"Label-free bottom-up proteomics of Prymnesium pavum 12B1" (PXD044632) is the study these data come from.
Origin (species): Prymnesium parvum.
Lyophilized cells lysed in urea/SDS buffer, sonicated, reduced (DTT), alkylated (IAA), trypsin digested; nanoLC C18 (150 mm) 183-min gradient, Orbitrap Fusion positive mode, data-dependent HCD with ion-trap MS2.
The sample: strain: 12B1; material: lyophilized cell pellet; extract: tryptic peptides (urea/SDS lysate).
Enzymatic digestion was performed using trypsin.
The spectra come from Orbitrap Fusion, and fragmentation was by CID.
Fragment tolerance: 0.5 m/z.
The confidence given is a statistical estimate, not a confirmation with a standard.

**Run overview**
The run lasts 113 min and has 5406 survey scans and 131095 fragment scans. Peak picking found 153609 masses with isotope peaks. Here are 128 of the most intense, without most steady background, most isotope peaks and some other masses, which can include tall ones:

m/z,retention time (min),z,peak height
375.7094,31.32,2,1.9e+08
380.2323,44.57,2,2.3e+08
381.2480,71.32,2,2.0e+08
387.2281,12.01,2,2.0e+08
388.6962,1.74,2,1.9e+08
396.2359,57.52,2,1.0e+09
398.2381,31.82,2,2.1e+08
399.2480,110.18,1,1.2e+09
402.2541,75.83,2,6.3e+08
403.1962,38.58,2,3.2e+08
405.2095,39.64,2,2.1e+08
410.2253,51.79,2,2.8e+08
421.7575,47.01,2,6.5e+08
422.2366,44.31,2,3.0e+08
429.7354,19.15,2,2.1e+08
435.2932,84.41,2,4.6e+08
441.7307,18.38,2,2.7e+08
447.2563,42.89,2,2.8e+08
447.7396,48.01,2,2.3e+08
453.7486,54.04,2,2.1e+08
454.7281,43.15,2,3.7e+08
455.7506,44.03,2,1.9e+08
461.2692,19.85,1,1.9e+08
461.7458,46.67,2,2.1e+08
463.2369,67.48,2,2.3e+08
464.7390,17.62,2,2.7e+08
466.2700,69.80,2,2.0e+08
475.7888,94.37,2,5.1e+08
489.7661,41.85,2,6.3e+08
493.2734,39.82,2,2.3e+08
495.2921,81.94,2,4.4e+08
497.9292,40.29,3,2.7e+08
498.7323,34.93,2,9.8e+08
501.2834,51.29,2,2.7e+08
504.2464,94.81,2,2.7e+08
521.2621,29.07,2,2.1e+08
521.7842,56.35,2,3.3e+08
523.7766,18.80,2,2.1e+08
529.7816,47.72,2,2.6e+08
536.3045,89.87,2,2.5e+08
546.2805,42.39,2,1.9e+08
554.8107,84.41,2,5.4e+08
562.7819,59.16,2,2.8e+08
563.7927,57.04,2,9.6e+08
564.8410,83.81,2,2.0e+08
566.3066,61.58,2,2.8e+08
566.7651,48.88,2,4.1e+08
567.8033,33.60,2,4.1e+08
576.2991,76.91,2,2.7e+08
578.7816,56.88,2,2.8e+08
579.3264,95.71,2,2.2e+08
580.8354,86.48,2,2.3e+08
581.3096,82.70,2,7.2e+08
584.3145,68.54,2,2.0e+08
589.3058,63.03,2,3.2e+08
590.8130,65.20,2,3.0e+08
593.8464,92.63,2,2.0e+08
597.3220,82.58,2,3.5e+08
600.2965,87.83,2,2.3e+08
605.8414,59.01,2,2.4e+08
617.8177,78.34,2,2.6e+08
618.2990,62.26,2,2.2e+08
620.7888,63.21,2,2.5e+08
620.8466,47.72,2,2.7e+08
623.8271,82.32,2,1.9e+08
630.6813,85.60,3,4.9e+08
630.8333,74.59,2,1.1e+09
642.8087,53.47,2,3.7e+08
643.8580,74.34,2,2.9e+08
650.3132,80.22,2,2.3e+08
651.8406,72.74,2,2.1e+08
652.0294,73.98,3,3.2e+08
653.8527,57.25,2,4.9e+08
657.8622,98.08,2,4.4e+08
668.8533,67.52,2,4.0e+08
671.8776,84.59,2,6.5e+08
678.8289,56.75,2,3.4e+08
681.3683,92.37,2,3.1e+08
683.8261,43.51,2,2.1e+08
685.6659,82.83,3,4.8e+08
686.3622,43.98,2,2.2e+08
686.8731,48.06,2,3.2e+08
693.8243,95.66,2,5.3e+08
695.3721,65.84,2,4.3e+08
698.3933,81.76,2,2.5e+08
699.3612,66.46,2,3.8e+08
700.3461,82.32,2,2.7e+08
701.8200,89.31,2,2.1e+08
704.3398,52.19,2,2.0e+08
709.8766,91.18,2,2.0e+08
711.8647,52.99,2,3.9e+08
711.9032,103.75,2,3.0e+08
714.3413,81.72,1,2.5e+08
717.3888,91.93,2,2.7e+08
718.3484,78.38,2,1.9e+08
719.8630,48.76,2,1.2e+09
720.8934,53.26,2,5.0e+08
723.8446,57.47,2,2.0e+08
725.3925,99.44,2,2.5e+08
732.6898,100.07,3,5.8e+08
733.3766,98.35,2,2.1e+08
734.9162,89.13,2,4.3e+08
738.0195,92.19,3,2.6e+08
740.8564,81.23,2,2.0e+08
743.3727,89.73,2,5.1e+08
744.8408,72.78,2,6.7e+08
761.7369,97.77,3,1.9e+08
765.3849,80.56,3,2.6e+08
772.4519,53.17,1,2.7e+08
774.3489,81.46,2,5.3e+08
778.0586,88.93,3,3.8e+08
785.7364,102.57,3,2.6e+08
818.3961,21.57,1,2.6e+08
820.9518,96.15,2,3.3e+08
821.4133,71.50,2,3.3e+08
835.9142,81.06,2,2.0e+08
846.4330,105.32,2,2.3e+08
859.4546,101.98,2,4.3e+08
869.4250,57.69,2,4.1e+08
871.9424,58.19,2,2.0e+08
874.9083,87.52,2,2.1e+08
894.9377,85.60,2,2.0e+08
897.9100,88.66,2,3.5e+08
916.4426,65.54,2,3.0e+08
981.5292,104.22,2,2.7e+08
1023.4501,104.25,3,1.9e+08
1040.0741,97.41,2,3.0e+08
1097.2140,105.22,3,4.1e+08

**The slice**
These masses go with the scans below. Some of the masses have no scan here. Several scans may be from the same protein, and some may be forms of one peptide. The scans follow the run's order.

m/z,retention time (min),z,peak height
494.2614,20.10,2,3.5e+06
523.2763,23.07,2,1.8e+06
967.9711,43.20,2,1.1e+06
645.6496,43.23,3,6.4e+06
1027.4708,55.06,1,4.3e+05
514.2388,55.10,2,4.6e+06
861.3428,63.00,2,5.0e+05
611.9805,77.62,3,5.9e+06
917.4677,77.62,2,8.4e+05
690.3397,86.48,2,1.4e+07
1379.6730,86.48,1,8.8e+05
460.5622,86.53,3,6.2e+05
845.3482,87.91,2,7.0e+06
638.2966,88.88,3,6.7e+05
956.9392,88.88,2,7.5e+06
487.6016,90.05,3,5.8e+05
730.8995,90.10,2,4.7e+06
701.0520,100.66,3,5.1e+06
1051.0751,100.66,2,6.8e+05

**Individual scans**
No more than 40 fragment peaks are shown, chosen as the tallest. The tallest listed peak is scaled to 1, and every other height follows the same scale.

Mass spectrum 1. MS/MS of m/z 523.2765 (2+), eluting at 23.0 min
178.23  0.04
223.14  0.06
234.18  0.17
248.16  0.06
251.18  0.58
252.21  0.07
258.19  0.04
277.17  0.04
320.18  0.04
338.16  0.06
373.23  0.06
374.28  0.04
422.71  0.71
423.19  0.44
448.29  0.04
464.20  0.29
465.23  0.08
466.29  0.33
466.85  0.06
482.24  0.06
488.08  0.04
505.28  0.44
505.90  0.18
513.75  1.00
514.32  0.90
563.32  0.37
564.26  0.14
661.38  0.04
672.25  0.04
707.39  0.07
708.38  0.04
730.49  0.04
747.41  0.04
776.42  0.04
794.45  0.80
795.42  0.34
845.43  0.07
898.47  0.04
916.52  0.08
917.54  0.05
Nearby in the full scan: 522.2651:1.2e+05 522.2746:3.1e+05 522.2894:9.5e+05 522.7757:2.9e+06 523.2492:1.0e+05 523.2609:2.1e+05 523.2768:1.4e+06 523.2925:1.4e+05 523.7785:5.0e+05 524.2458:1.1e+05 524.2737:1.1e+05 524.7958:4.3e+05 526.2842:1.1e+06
Assigned peaks: {"248.16": "y2 +TK", "707.39": "y6", "794.45": "y7 +S", "251.18": "b2 +LH", "338.16": "b3 +S", "466.29": "b4 +Q", "898.47": "b8", "776.42": "y7-H2O", "320.18": "b3-H2O", "223.14": "a2", "513.75": "precursor-H2O++", "795.42": "y7 iso1"}
Ranking: {"LHSQMSLTK as its M+1 isotope": "99%"}
Source protein: Non-specific serine/threonine protein kinase (AB1Y20_001967, A0AB34J833)

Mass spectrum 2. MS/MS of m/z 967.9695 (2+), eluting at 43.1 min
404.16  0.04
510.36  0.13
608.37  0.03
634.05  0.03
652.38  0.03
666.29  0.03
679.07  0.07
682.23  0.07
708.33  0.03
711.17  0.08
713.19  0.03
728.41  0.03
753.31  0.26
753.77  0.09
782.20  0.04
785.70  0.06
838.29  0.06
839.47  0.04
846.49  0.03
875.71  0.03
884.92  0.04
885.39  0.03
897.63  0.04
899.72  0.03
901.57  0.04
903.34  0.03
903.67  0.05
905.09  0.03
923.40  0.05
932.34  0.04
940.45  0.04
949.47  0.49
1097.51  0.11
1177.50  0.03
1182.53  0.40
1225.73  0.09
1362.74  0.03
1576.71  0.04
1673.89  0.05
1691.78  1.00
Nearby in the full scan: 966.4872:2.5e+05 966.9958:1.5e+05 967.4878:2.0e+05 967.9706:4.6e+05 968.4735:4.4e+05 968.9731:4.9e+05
Assigned peaks: {"753.31": "y7", "1097.51": "y10 +SQE", "1225.73": "y11 +Q", "1362.74": "y12 +H", "838.29": "b8", "1182.53": "b11 +SQE", "1576.71": "b15", "1691.78": "b16 +D", "1673.89": "b16-H2O", "682.23": "a7", "839.47": "b8 iso1"}
Ranking: {"LATDTAHQSQEPPSLDPK": "90%"}
Source protein: Non-specific serine/threonine protein kinase (AB1Y20_001967, A0AB34J833)

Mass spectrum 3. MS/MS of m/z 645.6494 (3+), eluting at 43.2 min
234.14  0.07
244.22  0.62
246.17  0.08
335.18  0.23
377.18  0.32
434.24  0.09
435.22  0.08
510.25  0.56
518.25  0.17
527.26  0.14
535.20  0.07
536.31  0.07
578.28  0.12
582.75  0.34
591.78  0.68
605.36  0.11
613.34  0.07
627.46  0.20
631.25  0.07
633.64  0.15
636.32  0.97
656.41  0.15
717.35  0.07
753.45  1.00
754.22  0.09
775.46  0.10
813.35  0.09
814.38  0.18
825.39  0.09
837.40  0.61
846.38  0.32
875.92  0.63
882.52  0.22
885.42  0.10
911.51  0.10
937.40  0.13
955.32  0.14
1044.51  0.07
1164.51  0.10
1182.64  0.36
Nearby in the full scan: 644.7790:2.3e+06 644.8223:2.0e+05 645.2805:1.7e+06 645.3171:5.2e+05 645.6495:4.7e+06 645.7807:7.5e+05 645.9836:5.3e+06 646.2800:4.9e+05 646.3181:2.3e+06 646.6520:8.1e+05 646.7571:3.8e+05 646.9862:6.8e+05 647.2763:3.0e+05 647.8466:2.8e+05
Assigned peaks: {"244.22": "y2 +PK", "656.41": "y6", "753.45": "y7 +P", "377.18": "y7++", "882.52": "y8 +E", "613.34": "y11++ +QSQ", "717.35": "y13++ +AH", "825.39": "y15++ +DT", "875.92": "y16++ +T", "911.51": "y17++ +A", "527.26": "b10++", "1182.64": "b11 +E", "591.78": "b11++", "846.38": "b16++", "518.25": "b10-H2O++", "1164.51": "b11-H2O", "582.75": "b11-H2O++", "631.25": "b12-H2O++", "837.40": "b16-H2O++"}
Ranking: {"LATDTAHQSQEPPSLDPK": "99%"}
Source protein: Non-specific serine/threonine protein kinase (AB1Y20_001967, A0AB34J833)

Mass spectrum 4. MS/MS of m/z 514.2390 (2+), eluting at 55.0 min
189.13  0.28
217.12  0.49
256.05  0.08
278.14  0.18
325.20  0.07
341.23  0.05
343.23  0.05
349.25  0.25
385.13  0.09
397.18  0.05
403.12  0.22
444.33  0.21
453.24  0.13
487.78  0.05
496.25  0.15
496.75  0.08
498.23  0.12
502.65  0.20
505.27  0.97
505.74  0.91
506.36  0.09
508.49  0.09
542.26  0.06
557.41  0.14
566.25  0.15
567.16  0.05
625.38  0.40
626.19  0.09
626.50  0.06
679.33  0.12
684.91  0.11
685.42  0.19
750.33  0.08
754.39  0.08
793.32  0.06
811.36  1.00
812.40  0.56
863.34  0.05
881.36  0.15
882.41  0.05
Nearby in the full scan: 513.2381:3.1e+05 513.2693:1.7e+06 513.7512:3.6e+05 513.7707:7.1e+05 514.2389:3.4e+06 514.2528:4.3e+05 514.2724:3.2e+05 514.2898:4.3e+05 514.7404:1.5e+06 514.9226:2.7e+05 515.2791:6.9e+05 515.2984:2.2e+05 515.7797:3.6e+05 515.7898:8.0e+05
Assigned peaks: {"278.14": "y2 +MK", "349.25": "y3 +A", "625.38": "y5 +LY", "754.39": "y6 +E", "811.36": "y7 +G", "217.12": "b2 +DT", "403.12": "b4 +GE", "679.33": "b6 +LY", "750.33": "b7 +A", "881.36": "b8 +M", "793.32": "y7-H2O", "397.18": "y7-H2O++", "256.05": "b3-H2O", "385.13": "b4-H2O", "498.23": "b5-H2O", "863.34": "b8-H2O", "189.13": "a2", "505.27": "precursor-H2O++", "626.19": "y5 iso1", "812.40": "y7 iso1", "882.41": "b8 iso1"}
Ranking: {"DTGELYAMK": "99%"}
Source protein: Non-specific serine/threonine protein kinase (AB1Y20_001967, A0AB34J833)

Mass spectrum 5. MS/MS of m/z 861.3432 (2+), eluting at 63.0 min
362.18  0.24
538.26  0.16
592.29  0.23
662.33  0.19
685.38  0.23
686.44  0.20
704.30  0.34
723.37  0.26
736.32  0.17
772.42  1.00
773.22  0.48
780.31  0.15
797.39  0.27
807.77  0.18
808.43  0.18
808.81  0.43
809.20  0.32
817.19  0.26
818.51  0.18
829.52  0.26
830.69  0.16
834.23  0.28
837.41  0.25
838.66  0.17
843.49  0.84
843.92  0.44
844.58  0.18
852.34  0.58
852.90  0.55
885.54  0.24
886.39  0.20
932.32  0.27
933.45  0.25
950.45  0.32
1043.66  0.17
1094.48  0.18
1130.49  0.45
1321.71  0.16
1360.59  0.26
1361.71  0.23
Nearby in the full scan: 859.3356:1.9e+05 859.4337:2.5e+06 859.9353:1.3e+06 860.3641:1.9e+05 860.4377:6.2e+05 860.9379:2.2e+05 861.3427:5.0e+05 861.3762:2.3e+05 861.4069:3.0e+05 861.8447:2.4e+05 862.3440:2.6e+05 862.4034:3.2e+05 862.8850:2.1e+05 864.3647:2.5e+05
Assigned peaks: {"538.26": "y4", "685.38": "y5 +M(ox)", "772.42": "y6 +S", "885.54": "y7 +I", "1043.66": "y9 +GT", "1130.49": "y10 +S", "1360.59": "y12 +DD", "362.18": "b3 +M(ox)DV", "592.29": "b5 +DD", "736.32": "b7 +SG", "837.41": "b8 +T", "950.45": "b9 +I", "852.34": "precursor-H2O++", "773.22": "y6 iso1", "1361.71": "y12 iso1"}
Ranking: {"M(ox)DVDDSGTISM(ox)DEFK": "99%"}
Source protein: Non-specific serine/threonine protein kinase (AB1Y20_001967, A0AB34J833)

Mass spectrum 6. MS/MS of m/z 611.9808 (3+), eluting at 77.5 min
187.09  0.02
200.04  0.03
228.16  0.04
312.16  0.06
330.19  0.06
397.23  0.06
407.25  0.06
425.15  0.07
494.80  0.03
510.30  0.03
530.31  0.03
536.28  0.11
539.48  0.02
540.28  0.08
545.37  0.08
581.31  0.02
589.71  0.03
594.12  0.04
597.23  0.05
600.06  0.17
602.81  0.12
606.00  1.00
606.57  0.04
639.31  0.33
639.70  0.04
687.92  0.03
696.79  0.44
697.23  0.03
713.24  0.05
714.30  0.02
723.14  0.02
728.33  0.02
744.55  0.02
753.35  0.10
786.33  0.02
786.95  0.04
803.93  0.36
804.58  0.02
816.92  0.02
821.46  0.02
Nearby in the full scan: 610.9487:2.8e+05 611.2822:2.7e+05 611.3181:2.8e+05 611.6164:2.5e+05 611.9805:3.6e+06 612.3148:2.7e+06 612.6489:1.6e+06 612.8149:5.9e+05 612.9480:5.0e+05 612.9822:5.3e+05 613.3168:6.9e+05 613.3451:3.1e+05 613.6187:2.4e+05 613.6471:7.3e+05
Assigned peaks: {"494.80": "y9++", "639.31": "y12++ +GMT", "696.79": "y13++ +D", "753.35": "y14++ +L", "803.93": "y15++ +T", "228.16": "b2 +QV", "312.16": "b3-NH3", "540.28": "b5-NH3", "728.33": "b7-NH3", "536.28": "y10-H2O++ or y15+++", "606.00": "precursor-H2O+++"}
Ranking: {"QVTLDGMTGGTVEELRK": "90%"}
Source protein: Non-specific serine/threonine protein kinase (AB1Y20_001967, A0AB34J833)

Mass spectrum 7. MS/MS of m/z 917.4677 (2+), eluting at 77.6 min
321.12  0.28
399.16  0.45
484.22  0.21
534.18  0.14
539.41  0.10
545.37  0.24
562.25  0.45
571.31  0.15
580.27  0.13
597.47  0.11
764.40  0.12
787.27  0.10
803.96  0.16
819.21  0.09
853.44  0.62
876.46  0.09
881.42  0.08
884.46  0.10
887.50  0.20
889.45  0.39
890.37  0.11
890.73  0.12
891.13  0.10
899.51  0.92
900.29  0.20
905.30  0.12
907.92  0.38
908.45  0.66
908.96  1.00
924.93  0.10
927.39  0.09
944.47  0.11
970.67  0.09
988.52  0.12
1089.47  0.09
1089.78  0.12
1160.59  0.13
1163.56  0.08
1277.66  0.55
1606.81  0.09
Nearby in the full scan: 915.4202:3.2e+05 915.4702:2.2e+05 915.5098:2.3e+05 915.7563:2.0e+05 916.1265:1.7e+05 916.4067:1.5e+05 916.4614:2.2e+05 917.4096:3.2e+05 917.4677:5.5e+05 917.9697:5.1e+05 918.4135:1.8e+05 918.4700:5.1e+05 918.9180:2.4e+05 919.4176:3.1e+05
Assigned peaks: {"545.37": "y4", "988.52": "y9", "1089.78": "y10 +T", "1277.66": "y12 +GM", "1606.81": "y15 +TLD", "803.96": "y15++", "853.44": "y16++ +V", "1160.59": "b12", "539.41": "b5-H2O", "908.96": "precursor-H2O++"}
Ranking: {"QVTLDGMTGGTVEELRK": "90%"}
Source protein: Non-specific serine/threonine protein kinase (AB1Y20_001967, A0AB34J833)

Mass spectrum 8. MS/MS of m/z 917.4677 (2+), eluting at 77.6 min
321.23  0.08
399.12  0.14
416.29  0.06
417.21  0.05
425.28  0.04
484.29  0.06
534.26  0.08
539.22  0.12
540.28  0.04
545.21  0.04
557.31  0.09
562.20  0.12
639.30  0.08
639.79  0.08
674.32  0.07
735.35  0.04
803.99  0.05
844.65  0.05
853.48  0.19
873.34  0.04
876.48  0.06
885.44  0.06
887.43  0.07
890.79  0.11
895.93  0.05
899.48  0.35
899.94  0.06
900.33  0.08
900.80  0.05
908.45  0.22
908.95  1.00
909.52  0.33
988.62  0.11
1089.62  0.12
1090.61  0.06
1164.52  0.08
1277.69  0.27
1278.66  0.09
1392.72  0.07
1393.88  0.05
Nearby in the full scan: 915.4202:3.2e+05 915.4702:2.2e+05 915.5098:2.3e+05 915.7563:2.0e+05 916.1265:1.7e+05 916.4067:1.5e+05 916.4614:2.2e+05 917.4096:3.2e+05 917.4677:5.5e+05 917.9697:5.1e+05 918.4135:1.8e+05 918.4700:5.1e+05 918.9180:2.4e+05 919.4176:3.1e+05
The same precursor as scan 7 and at about the same time. Shared peaks include scan 7's y9, y10, y12, y15++ and y16++.
Assigned peaks: {"416.29": "y3 +LRK", "674.32": "y5 +EE", "988.62": "y9", "1089.62": "y10 +T", "1277.69": "y12 +GM", "639.30": "y12++", "1392.72": "y13 +D", "803.99": "y15++ +TL", "853.48": "y16++ +V", "557.31": "b5", "425.28": "b4-NH3", "539.22": "b5-H2O", "885.44": "b9-H2O", "908.95": "precursor-H2O++", "1090.61": "y10 iso1", "1278.66": "y12 iso1", "1393.88": "y13 iso1"}
Ranking: {"QVTLDGMTGGTVEELRK": "99%"}
Source protein: Non-specific serine/threonine protein kinase (AB1Y20_001967, A0AB34J833)

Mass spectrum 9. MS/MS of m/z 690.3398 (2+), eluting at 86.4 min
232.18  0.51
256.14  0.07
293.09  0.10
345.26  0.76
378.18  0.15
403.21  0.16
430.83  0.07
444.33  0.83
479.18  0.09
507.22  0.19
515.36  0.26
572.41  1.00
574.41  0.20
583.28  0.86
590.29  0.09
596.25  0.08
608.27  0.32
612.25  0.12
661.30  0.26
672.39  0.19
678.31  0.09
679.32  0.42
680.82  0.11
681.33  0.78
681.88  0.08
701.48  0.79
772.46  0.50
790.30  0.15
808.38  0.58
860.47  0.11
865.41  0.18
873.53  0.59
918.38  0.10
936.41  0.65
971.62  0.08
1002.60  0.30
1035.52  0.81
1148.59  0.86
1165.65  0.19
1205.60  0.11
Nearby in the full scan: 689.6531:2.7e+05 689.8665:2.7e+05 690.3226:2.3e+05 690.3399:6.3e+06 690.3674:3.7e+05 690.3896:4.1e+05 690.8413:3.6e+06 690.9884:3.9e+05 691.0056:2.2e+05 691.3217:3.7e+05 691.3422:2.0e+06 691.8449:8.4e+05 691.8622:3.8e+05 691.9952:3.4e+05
Assigned peaks: {"232.18": "y2 +GR", "345.26": "y3 +L", "444.33": "y4 +V", "515.36": "y5 +A", "572.41": "y6 +G", "701.48": "y7 +E", "772.46": "y8 +A", "873.53": "y9 +T", "1002.60": "y10 +E", "1165.65": "y11 +Y", "583.28": "y11++", "378.18": "b3 +DVY", "507.22": "b4 +E", "608.27": "b5 +T", "679.32": "b6 +A", "808.38": "b7 +E", "865.41": "b8 +G", "936.41": "b9 +A", "1035.52": "b10 +V", "1148.59": "b11 +L", "1205.60": "b12 +G", "574.41": "y11-H2O++", "590.29": "b5-H2O", "661.30": "b6-H2O", "790.30": "b7-H2O", "918.38": "b9-H2O", "479.18": "a4", "681.33": "precursor-H2O++"}
Ranking: {"DVYETAEGAVLGR": "99%"}
Source protein: Non-specific serine/threonine protein kinase (AB1Y20_001967, A0AB34J833)

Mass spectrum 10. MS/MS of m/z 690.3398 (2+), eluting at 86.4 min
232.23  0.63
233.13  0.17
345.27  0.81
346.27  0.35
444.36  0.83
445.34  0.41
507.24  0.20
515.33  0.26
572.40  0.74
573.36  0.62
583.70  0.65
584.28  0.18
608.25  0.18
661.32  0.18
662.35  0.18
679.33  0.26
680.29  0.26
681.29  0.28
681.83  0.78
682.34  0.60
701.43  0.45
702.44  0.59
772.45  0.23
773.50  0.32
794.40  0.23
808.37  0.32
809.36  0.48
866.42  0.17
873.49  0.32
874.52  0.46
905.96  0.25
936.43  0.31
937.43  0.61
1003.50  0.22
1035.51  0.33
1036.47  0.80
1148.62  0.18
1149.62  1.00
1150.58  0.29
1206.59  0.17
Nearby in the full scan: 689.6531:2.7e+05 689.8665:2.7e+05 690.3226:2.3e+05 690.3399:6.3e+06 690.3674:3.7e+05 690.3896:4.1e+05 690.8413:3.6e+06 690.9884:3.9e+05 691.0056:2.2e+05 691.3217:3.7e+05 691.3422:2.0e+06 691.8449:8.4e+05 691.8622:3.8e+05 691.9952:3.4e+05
Same precursor as scan 9 and at about the same time. Recurring here: scan 9's y2, y3, y4, y5, y6, y7, y8 and y9.
Assigned peaks: {"232.23": "y2 +GR", "345.27": "y3 +L", "444.36": "y4 +V", "515.33": "y5 +A", "572.40": "y6 +G", "701.43": "y7 +E", "772.45": "y8 +A", "873.49": "y9 +T", "507.24": "b4", "608.25": "b5 +T", "679.33": "b6 +A", "808.37": "b7 +E", "936.43": "b9 +GA", "1035.51": "b10 +V", "1148.62": "b11 +L", "661.32": "b6-H2O", "681.83": "precursor-H2O++"}
Ranking: {"DVYETAEGAVLGR": "99%"}
Source protein: Non-specific serine/threonine protein kinase (AB1Y20_001967, A0AB34J833)

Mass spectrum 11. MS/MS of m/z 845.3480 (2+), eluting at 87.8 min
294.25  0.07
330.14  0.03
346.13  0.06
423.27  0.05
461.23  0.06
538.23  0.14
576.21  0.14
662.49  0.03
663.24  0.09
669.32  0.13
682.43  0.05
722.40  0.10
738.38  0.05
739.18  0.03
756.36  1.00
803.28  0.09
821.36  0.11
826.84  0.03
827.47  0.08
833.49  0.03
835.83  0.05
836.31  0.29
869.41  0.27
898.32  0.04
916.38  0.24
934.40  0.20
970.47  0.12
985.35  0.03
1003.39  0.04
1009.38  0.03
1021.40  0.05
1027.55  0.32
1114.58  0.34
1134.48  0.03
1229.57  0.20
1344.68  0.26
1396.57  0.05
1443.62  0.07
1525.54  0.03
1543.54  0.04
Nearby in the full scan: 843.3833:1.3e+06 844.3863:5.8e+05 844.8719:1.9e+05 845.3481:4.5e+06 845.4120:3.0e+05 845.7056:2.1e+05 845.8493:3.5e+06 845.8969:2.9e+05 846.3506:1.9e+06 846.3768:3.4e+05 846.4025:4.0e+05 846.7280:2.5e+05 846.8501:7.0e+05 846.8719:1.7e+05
Assigned peaks: {"294.25": "y2 +FK", "423.27": "y3 +E", "538.23": "y4 +D", "669.32": "y5 +M", "756.36": "y6 +S", "869.41": "y7 +I", "970.47": "y8 +T", "1027.55": "y9 +G", "1114.58": "y10 +S", "1229.57": "y11 +D", "1344.68": "y12 +D", "1443.62": "y13 +V", "722.40": "y13++", "346.13": "b3 +MDV", "461.23": "b4 +D", "576.21": "b5 +D", "663.24": "b6 +S", "821.36": "b8 +GT", "934.40": "b9 +I", "1021.40": "b10 +S", "1396.57": "b13 +MDE", "1543.54": "b14 +F", "738.38": "y6-H2O", "1009.38": "y9-H2O", "803.28": "b8-H2O", "916.38": "b9-H2O", "1003.39": "b10-H2O", "1134.48": "b11-H2O", "1525.54": "b14-H2O", "836.31": "precursor-H2O++"}
Ranking: {"MDVDDSGTISMDEFK": "99%"}
Source protein: Non-specific serine/threonine protein kinase (AB1Y20_001967, A0AB34J833)

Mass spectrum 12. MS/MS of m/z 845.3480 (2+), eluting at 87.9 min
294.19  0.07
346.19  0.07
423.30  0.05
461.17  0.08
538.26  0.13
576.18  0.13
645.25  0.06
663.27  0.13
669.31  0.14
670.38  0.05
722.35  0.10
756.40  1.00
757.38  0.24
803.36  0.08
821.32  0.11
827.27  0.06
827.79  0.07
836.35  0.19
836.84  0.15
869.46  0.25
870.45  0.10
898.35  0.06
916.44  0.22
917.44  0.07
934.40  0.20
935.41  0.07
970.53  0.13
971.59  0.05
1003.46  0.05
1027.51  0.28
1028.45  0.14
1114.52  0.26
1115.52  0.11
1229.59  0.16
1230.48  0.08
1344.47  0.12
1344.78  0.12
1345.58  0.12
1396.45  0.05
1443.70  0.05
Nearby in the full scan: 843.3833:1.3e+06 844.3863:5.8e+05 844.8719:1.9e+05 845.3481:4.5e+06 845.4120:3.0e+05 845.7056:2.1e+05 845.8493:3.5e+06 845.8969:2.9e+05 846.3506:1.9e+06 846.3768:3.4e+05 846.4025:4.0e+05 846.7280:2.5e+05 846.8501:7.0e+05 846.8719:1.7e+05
Same precursor as scan 11 and at about the same time. Recurring here: scan 11's y7, y8, y9, y10, y11, y12, y13 and y13++.
Assigned peaks: {"294.19": "y2 +FK", "423.30": "y3 +E", "538.26": "y4 +D", "669.31": "y5 +M", "756.40": "y6 +S", "869.46": "y7 +I", "970.53": "y8 +T", "1027.51": "y9 +G", "1114.52": "y10 +S", "1229.59": "y11 +D", "1344.47": "y12 +D", "1443.70": "y13 +V", "722.35": "y13++", "346.19": "b3 +MDV", "461.17": "b4 +D", "576.18": "b5 +D", "663.27": "b6 +S", "821.32": "b8 +GT", "934.40": "b9 +I", "1396.45": "b13", "645.25": "b6-H2O", "803.36": "b8-H2O", "916.44": "b9-H2O", "1003.46": "b10-H2O", "836.35": "precursor-H2O++", "670.38": "y5 iso1", "757.38": "y6 iso1", "870.45": "y7 iso1", "917.44": "b9-H2O iso1", "935.41": "b9 iso1", "971.59": "y8 iso1", "1028.45": "y9 iso1", "1115.52": "y10 iso1", "1230.48": "y11 iso1"}
Ranking: {"MDVDDSGTISMDEFK": "99%"}
Source protein: Non-specific serine/threonine protein kinase (AB1Y20_001967, A0AB34J833)

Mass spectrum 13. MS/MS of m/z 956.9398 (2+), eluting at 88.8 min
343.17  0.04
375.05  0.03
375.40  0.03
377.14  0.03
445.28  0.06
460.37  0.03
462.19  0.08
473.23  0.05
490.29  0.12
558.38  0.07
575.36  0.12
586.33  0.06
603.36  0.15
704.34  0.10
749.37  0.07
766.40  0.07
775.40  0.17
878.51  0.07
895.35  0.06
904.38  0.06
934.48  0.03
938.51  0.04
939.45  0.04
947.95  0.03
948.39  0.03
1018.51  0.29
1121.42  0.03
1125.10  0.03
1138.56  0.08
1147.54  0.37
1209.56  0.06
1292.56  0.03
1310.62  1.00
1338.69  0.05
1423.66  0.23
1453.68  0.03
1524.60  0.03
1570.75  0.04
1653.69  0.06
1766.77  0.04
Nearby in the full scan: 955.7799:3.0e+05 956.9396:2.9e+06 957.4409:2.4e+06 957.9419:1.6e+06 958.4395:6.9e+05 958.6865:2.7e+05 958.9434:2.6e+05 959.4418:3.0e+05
Assigned peaks: {"460.37": "y4", "575.36": "y5 +D", "704.34": "y6 +E", "775.40": "y7 +A", "904.38": "y8 +E", "1018.51": "y9 +N", "1147.54": "y10 +E", "1310.62": "y11 +Y", "1423.66": "y12 +I", "1570.75": "y13 +F", "343.17": "b3 +LDN", "490.29": "b4 +F", "603.36": "b5 +I", "766.40": "b6 +Y", "895.35": "b7 +E", "1138.56": "b9 +NE", "1209.56": "b10 +A", "1338.69": "b11 +E", "1453.68": "b12 +D", "1524.60": "b13 +A", "1653.69": "b14 +E", "1766.77": "b15 +L", "558.38": "y5-NH3", "1292.56": "y11-H2O", "473.23": "b4-NH3", "586.33": "b5-NH3", "749.37": "b6-NH3", "878.51": "b7-NH3", "1121.42": "b9-NH3", "462.19": "a4", "947.95": "precursor-H2O++"}
Ranking: {"LDNFIYENEAEDAELK": "99%"}
Source protein: Non-specific serine/threonine protein kinase (AB1Y20_001967, A0AB34J833)

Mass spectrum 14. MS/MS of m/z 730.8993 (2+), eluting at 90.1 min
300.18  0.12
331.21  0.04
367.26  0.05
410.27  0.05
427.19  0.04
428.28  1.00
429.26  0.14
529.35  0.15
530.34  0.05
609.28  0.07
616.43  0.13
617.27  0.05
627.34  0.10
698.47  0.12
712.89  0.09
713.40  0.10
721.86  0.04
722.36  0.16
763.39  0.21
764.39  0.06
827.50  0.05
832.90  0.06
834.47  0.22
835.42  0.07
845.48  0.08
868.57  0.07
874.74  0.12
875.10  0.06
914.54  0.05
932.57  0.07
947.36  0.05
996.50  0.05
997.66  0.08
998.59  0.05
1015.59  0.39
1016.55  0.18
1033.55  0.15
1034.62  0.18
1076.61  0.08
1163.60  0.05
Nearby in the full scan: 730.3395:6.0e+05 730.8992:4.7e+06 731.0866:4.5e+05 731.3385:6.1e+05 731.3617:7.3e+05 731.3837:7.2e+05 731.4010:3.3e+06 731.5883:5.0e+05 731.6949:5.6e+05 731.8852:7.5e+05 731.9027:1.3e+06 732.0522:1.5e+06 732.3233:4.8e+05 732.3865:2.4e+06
Assigned peaks: {"331.21": "y3 +PSK", "428.28": "y4 +P", "529.35": "y5 +T", "616.43": "y6 +S", "763.39": "y7 +F", "834.47": "y8 +A", "1034.62": "y10 +SI", "1163.60": "y11 +E", "427.19": "b4", "627.34": "b6 +SI", "698.47": "b7 +A", "845.48": "b8 +F", "932.57": "b9 +S", "1033.55": "b10 +T", "609.28": "b6-H2O", "827.50": "b8-H2O", "914.54": "b9-H2O", "1015.59": "b10-H2O", "721.86": "precursor-H2O++", "429.26": "y4 iso1", "530.34": "y5 iso1", "617.27": "y6 iso1", "764.39": "y7 iso1", "835.42": "y8 iso1"}
Ranking: {"LALESIAFSTPPSK": "99%"}
Source protein: Non-specific serine/threonine protein kinase (AB1Y20_001967, A0AB34J833)

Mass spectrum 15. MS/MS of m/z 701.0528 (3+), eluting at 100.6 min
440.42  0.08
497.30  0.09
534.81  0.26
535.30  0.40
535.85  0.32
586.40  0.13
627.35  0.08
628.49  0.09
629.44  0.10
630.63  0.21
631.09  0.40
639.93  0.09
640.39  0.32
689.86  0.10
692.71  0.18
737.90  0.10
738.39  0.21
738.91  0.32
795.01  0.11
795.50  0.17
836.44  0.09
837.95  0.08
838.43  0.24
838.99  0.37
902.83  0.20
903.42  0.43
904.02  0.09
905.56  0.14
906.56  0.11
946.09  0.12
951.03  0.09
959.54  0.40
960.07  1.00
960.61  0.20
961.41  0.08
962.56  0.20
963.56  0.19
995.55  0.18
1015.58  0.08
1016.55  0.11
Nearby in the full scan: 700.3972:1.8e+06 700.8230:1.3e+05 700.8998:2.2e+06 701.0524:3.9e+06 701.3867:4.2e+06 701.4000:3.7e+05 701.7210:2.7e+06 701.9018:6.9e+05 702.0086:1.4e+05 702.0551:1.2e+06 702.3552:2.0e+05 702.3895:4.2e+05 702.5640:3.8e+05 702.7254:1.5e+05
Assigned peaks: {"535.30": "y9++", "738.39": "y13++", "838.43": "y15++ +SI", "902.83": "y16++ +E", "639.93": "y17+++ +L", "627.35": "b6", "1015.58": "b10-H2O"}
Ranking: {"LALESIAFSTPPSKLEELR": "90%"}
Source protein: Non-specific serine/threonine protein kinase (AB1Y20_001967, A0AB34J833)

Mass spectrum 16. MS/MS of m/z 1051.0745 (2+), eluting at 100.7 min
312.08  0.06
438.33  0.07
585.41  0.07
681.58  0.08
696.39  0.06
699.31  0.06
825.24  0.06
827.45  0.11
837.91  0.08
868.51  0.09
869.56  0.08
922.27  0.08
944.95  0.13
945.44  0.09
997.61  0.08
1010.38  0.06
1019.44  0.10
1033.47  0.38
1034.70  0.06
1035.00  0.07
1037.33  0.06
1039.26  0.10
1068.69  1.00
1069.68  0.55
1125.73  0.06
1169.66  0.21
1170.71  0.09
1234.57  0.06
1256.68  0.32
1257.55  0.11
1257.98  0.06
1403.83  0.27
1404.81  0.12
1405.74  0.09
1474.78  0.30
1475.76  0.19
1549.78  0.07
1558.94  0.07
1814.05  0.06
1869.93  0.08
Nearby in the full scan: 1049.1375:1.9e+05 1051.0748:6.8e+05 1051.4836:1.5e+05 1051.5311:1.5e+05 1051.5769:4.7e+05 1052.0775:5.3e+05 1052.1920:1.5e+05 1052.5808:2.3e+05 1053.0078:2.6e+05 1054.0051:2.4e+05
Compared with scan 14, the neutral mass is about 640.35 Da heavier. Shared peaks include scan 14's b10. Moved by the same mass: scan 14's y4 to 1068.69 (y9 here), y5 to 1169.66 (y10 here), y6 to 1256.68 (y11 here), y7 to 1403.83 (y12 here), y8 to 1474.78 (y13 here).
Assigned peaks: {"1068.69": "y9", "1169.66": "y10 +T", "585.41": "y10++", "1256.68": "y11 +S", "1403.83": "y12 +F", "1474.78": "y13 +A", "837.91": "y15++ +SI", "1033.47": "b10", "1814.05": "b17", "827.45": "b8-H2O", "1069.68": "y9 iso1", "1170.71": "y10 iso1", "1257.55": "y11 iso1", "1404.81": "y12 iso1", "1475.76": "y13 iso1"}
Ranking: {"LALESIAFSTPPSKLEELR": "90%"}
Source protein: Non-specific serine/threonine protein kinase (AB1Y20_001967, A0AB34J833)

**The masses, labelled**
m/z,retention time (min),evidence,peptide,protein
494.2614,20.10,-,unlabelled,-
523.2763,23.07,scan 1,LHSQMSLTK as its M+1 isotope,Non-specific serine/threonine protein kinase (A0AB34J833)
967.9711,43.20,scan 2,LATDTAHQSQEPPSLDPK,Non-specific serine/threonine protein kinase (A0AB34J833)
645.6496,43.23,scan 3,LATDTAHQSQEPPSLDPK,Non-specific serine/threonine protein kinase (A0AB34J833)
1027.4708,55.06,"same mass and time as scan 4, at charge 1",DTGELYAMK,Non-specific serine/threonine protein kinase (A0AB34J833)
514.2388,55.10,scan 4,DTGELYAMK,Non-specific serine/threonine protein kinase (A0AB34J833)
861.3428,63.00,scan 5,M(ox)DVDDSGTISM(ox)DEFK,Non-specific serine/threonine protein kinase (A0AB34J833)
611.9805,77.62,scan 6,QVTLDGMTGGTVEELRK,Non-specific serine/threonine protein kinase (A0AB34J833)
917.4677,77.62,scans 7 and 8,QVTLDGMTGGTVEELRK,Non-specific serine/threonine protein kinase (A0AB34J833)
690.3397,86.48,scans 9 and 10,DVYETAEGAVLGR,Non-specific serine/threonine protein kinase (A0AB34J833)
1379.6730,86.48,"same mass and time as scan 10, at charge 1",DVYETAEGAVLGR,Non-specific serine/threonine protein kinase (A0AB34J833)
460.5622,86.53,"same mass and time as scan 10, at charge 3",DVYETAEGAVLGR,Non-specific serine/threonine protein kinase (A0AB34J833)
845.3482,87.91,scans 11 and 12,MDVDDSGTISMDEFK,Non-specific serine/threonine protein kinase (A0AB34J833)
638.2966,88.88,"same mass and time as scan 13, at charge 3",LDNFIYENEAEDAELK,Non-specific serine/threonine protein kinase (A0AB34J833)
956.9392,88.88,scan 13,LDNFIYENEAEDAELK,Non-specific serine/threonine protein kinase (A0AB34J833)
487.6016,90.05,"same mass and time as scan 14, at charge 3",LALESIAFSTPPSK,Non-specific serine/threonine protein kinase (A0AB34J833)
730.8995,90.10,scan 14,LALESIAFSTPPSK,Non-specific serine/threonine protein kinase (A0AB34J833)
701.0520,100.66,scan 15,LALESIAFSTPPSKLEELR,Non-specific serine/threonine protein kinase (A0AB34J833)
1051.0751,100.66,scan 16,LALESIAFSTPPSKLEELR,Non-specific serine/threonine protein kinase (A0AB34J833)

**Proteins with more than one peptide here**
- Scans 1, 2, 3, 4, 5, 6, 7, 8, 9, 10, 11, 12, 13, 14, 15 and 16: 9 peptides of Non-specific serine/threonine protein kinase (AB1Y20_001967, A0AB34J833). These scans cover residues 25-42, 45-53, 81-93, 106-131, 211-226, 384-402 and 408-422 of its 562 residues.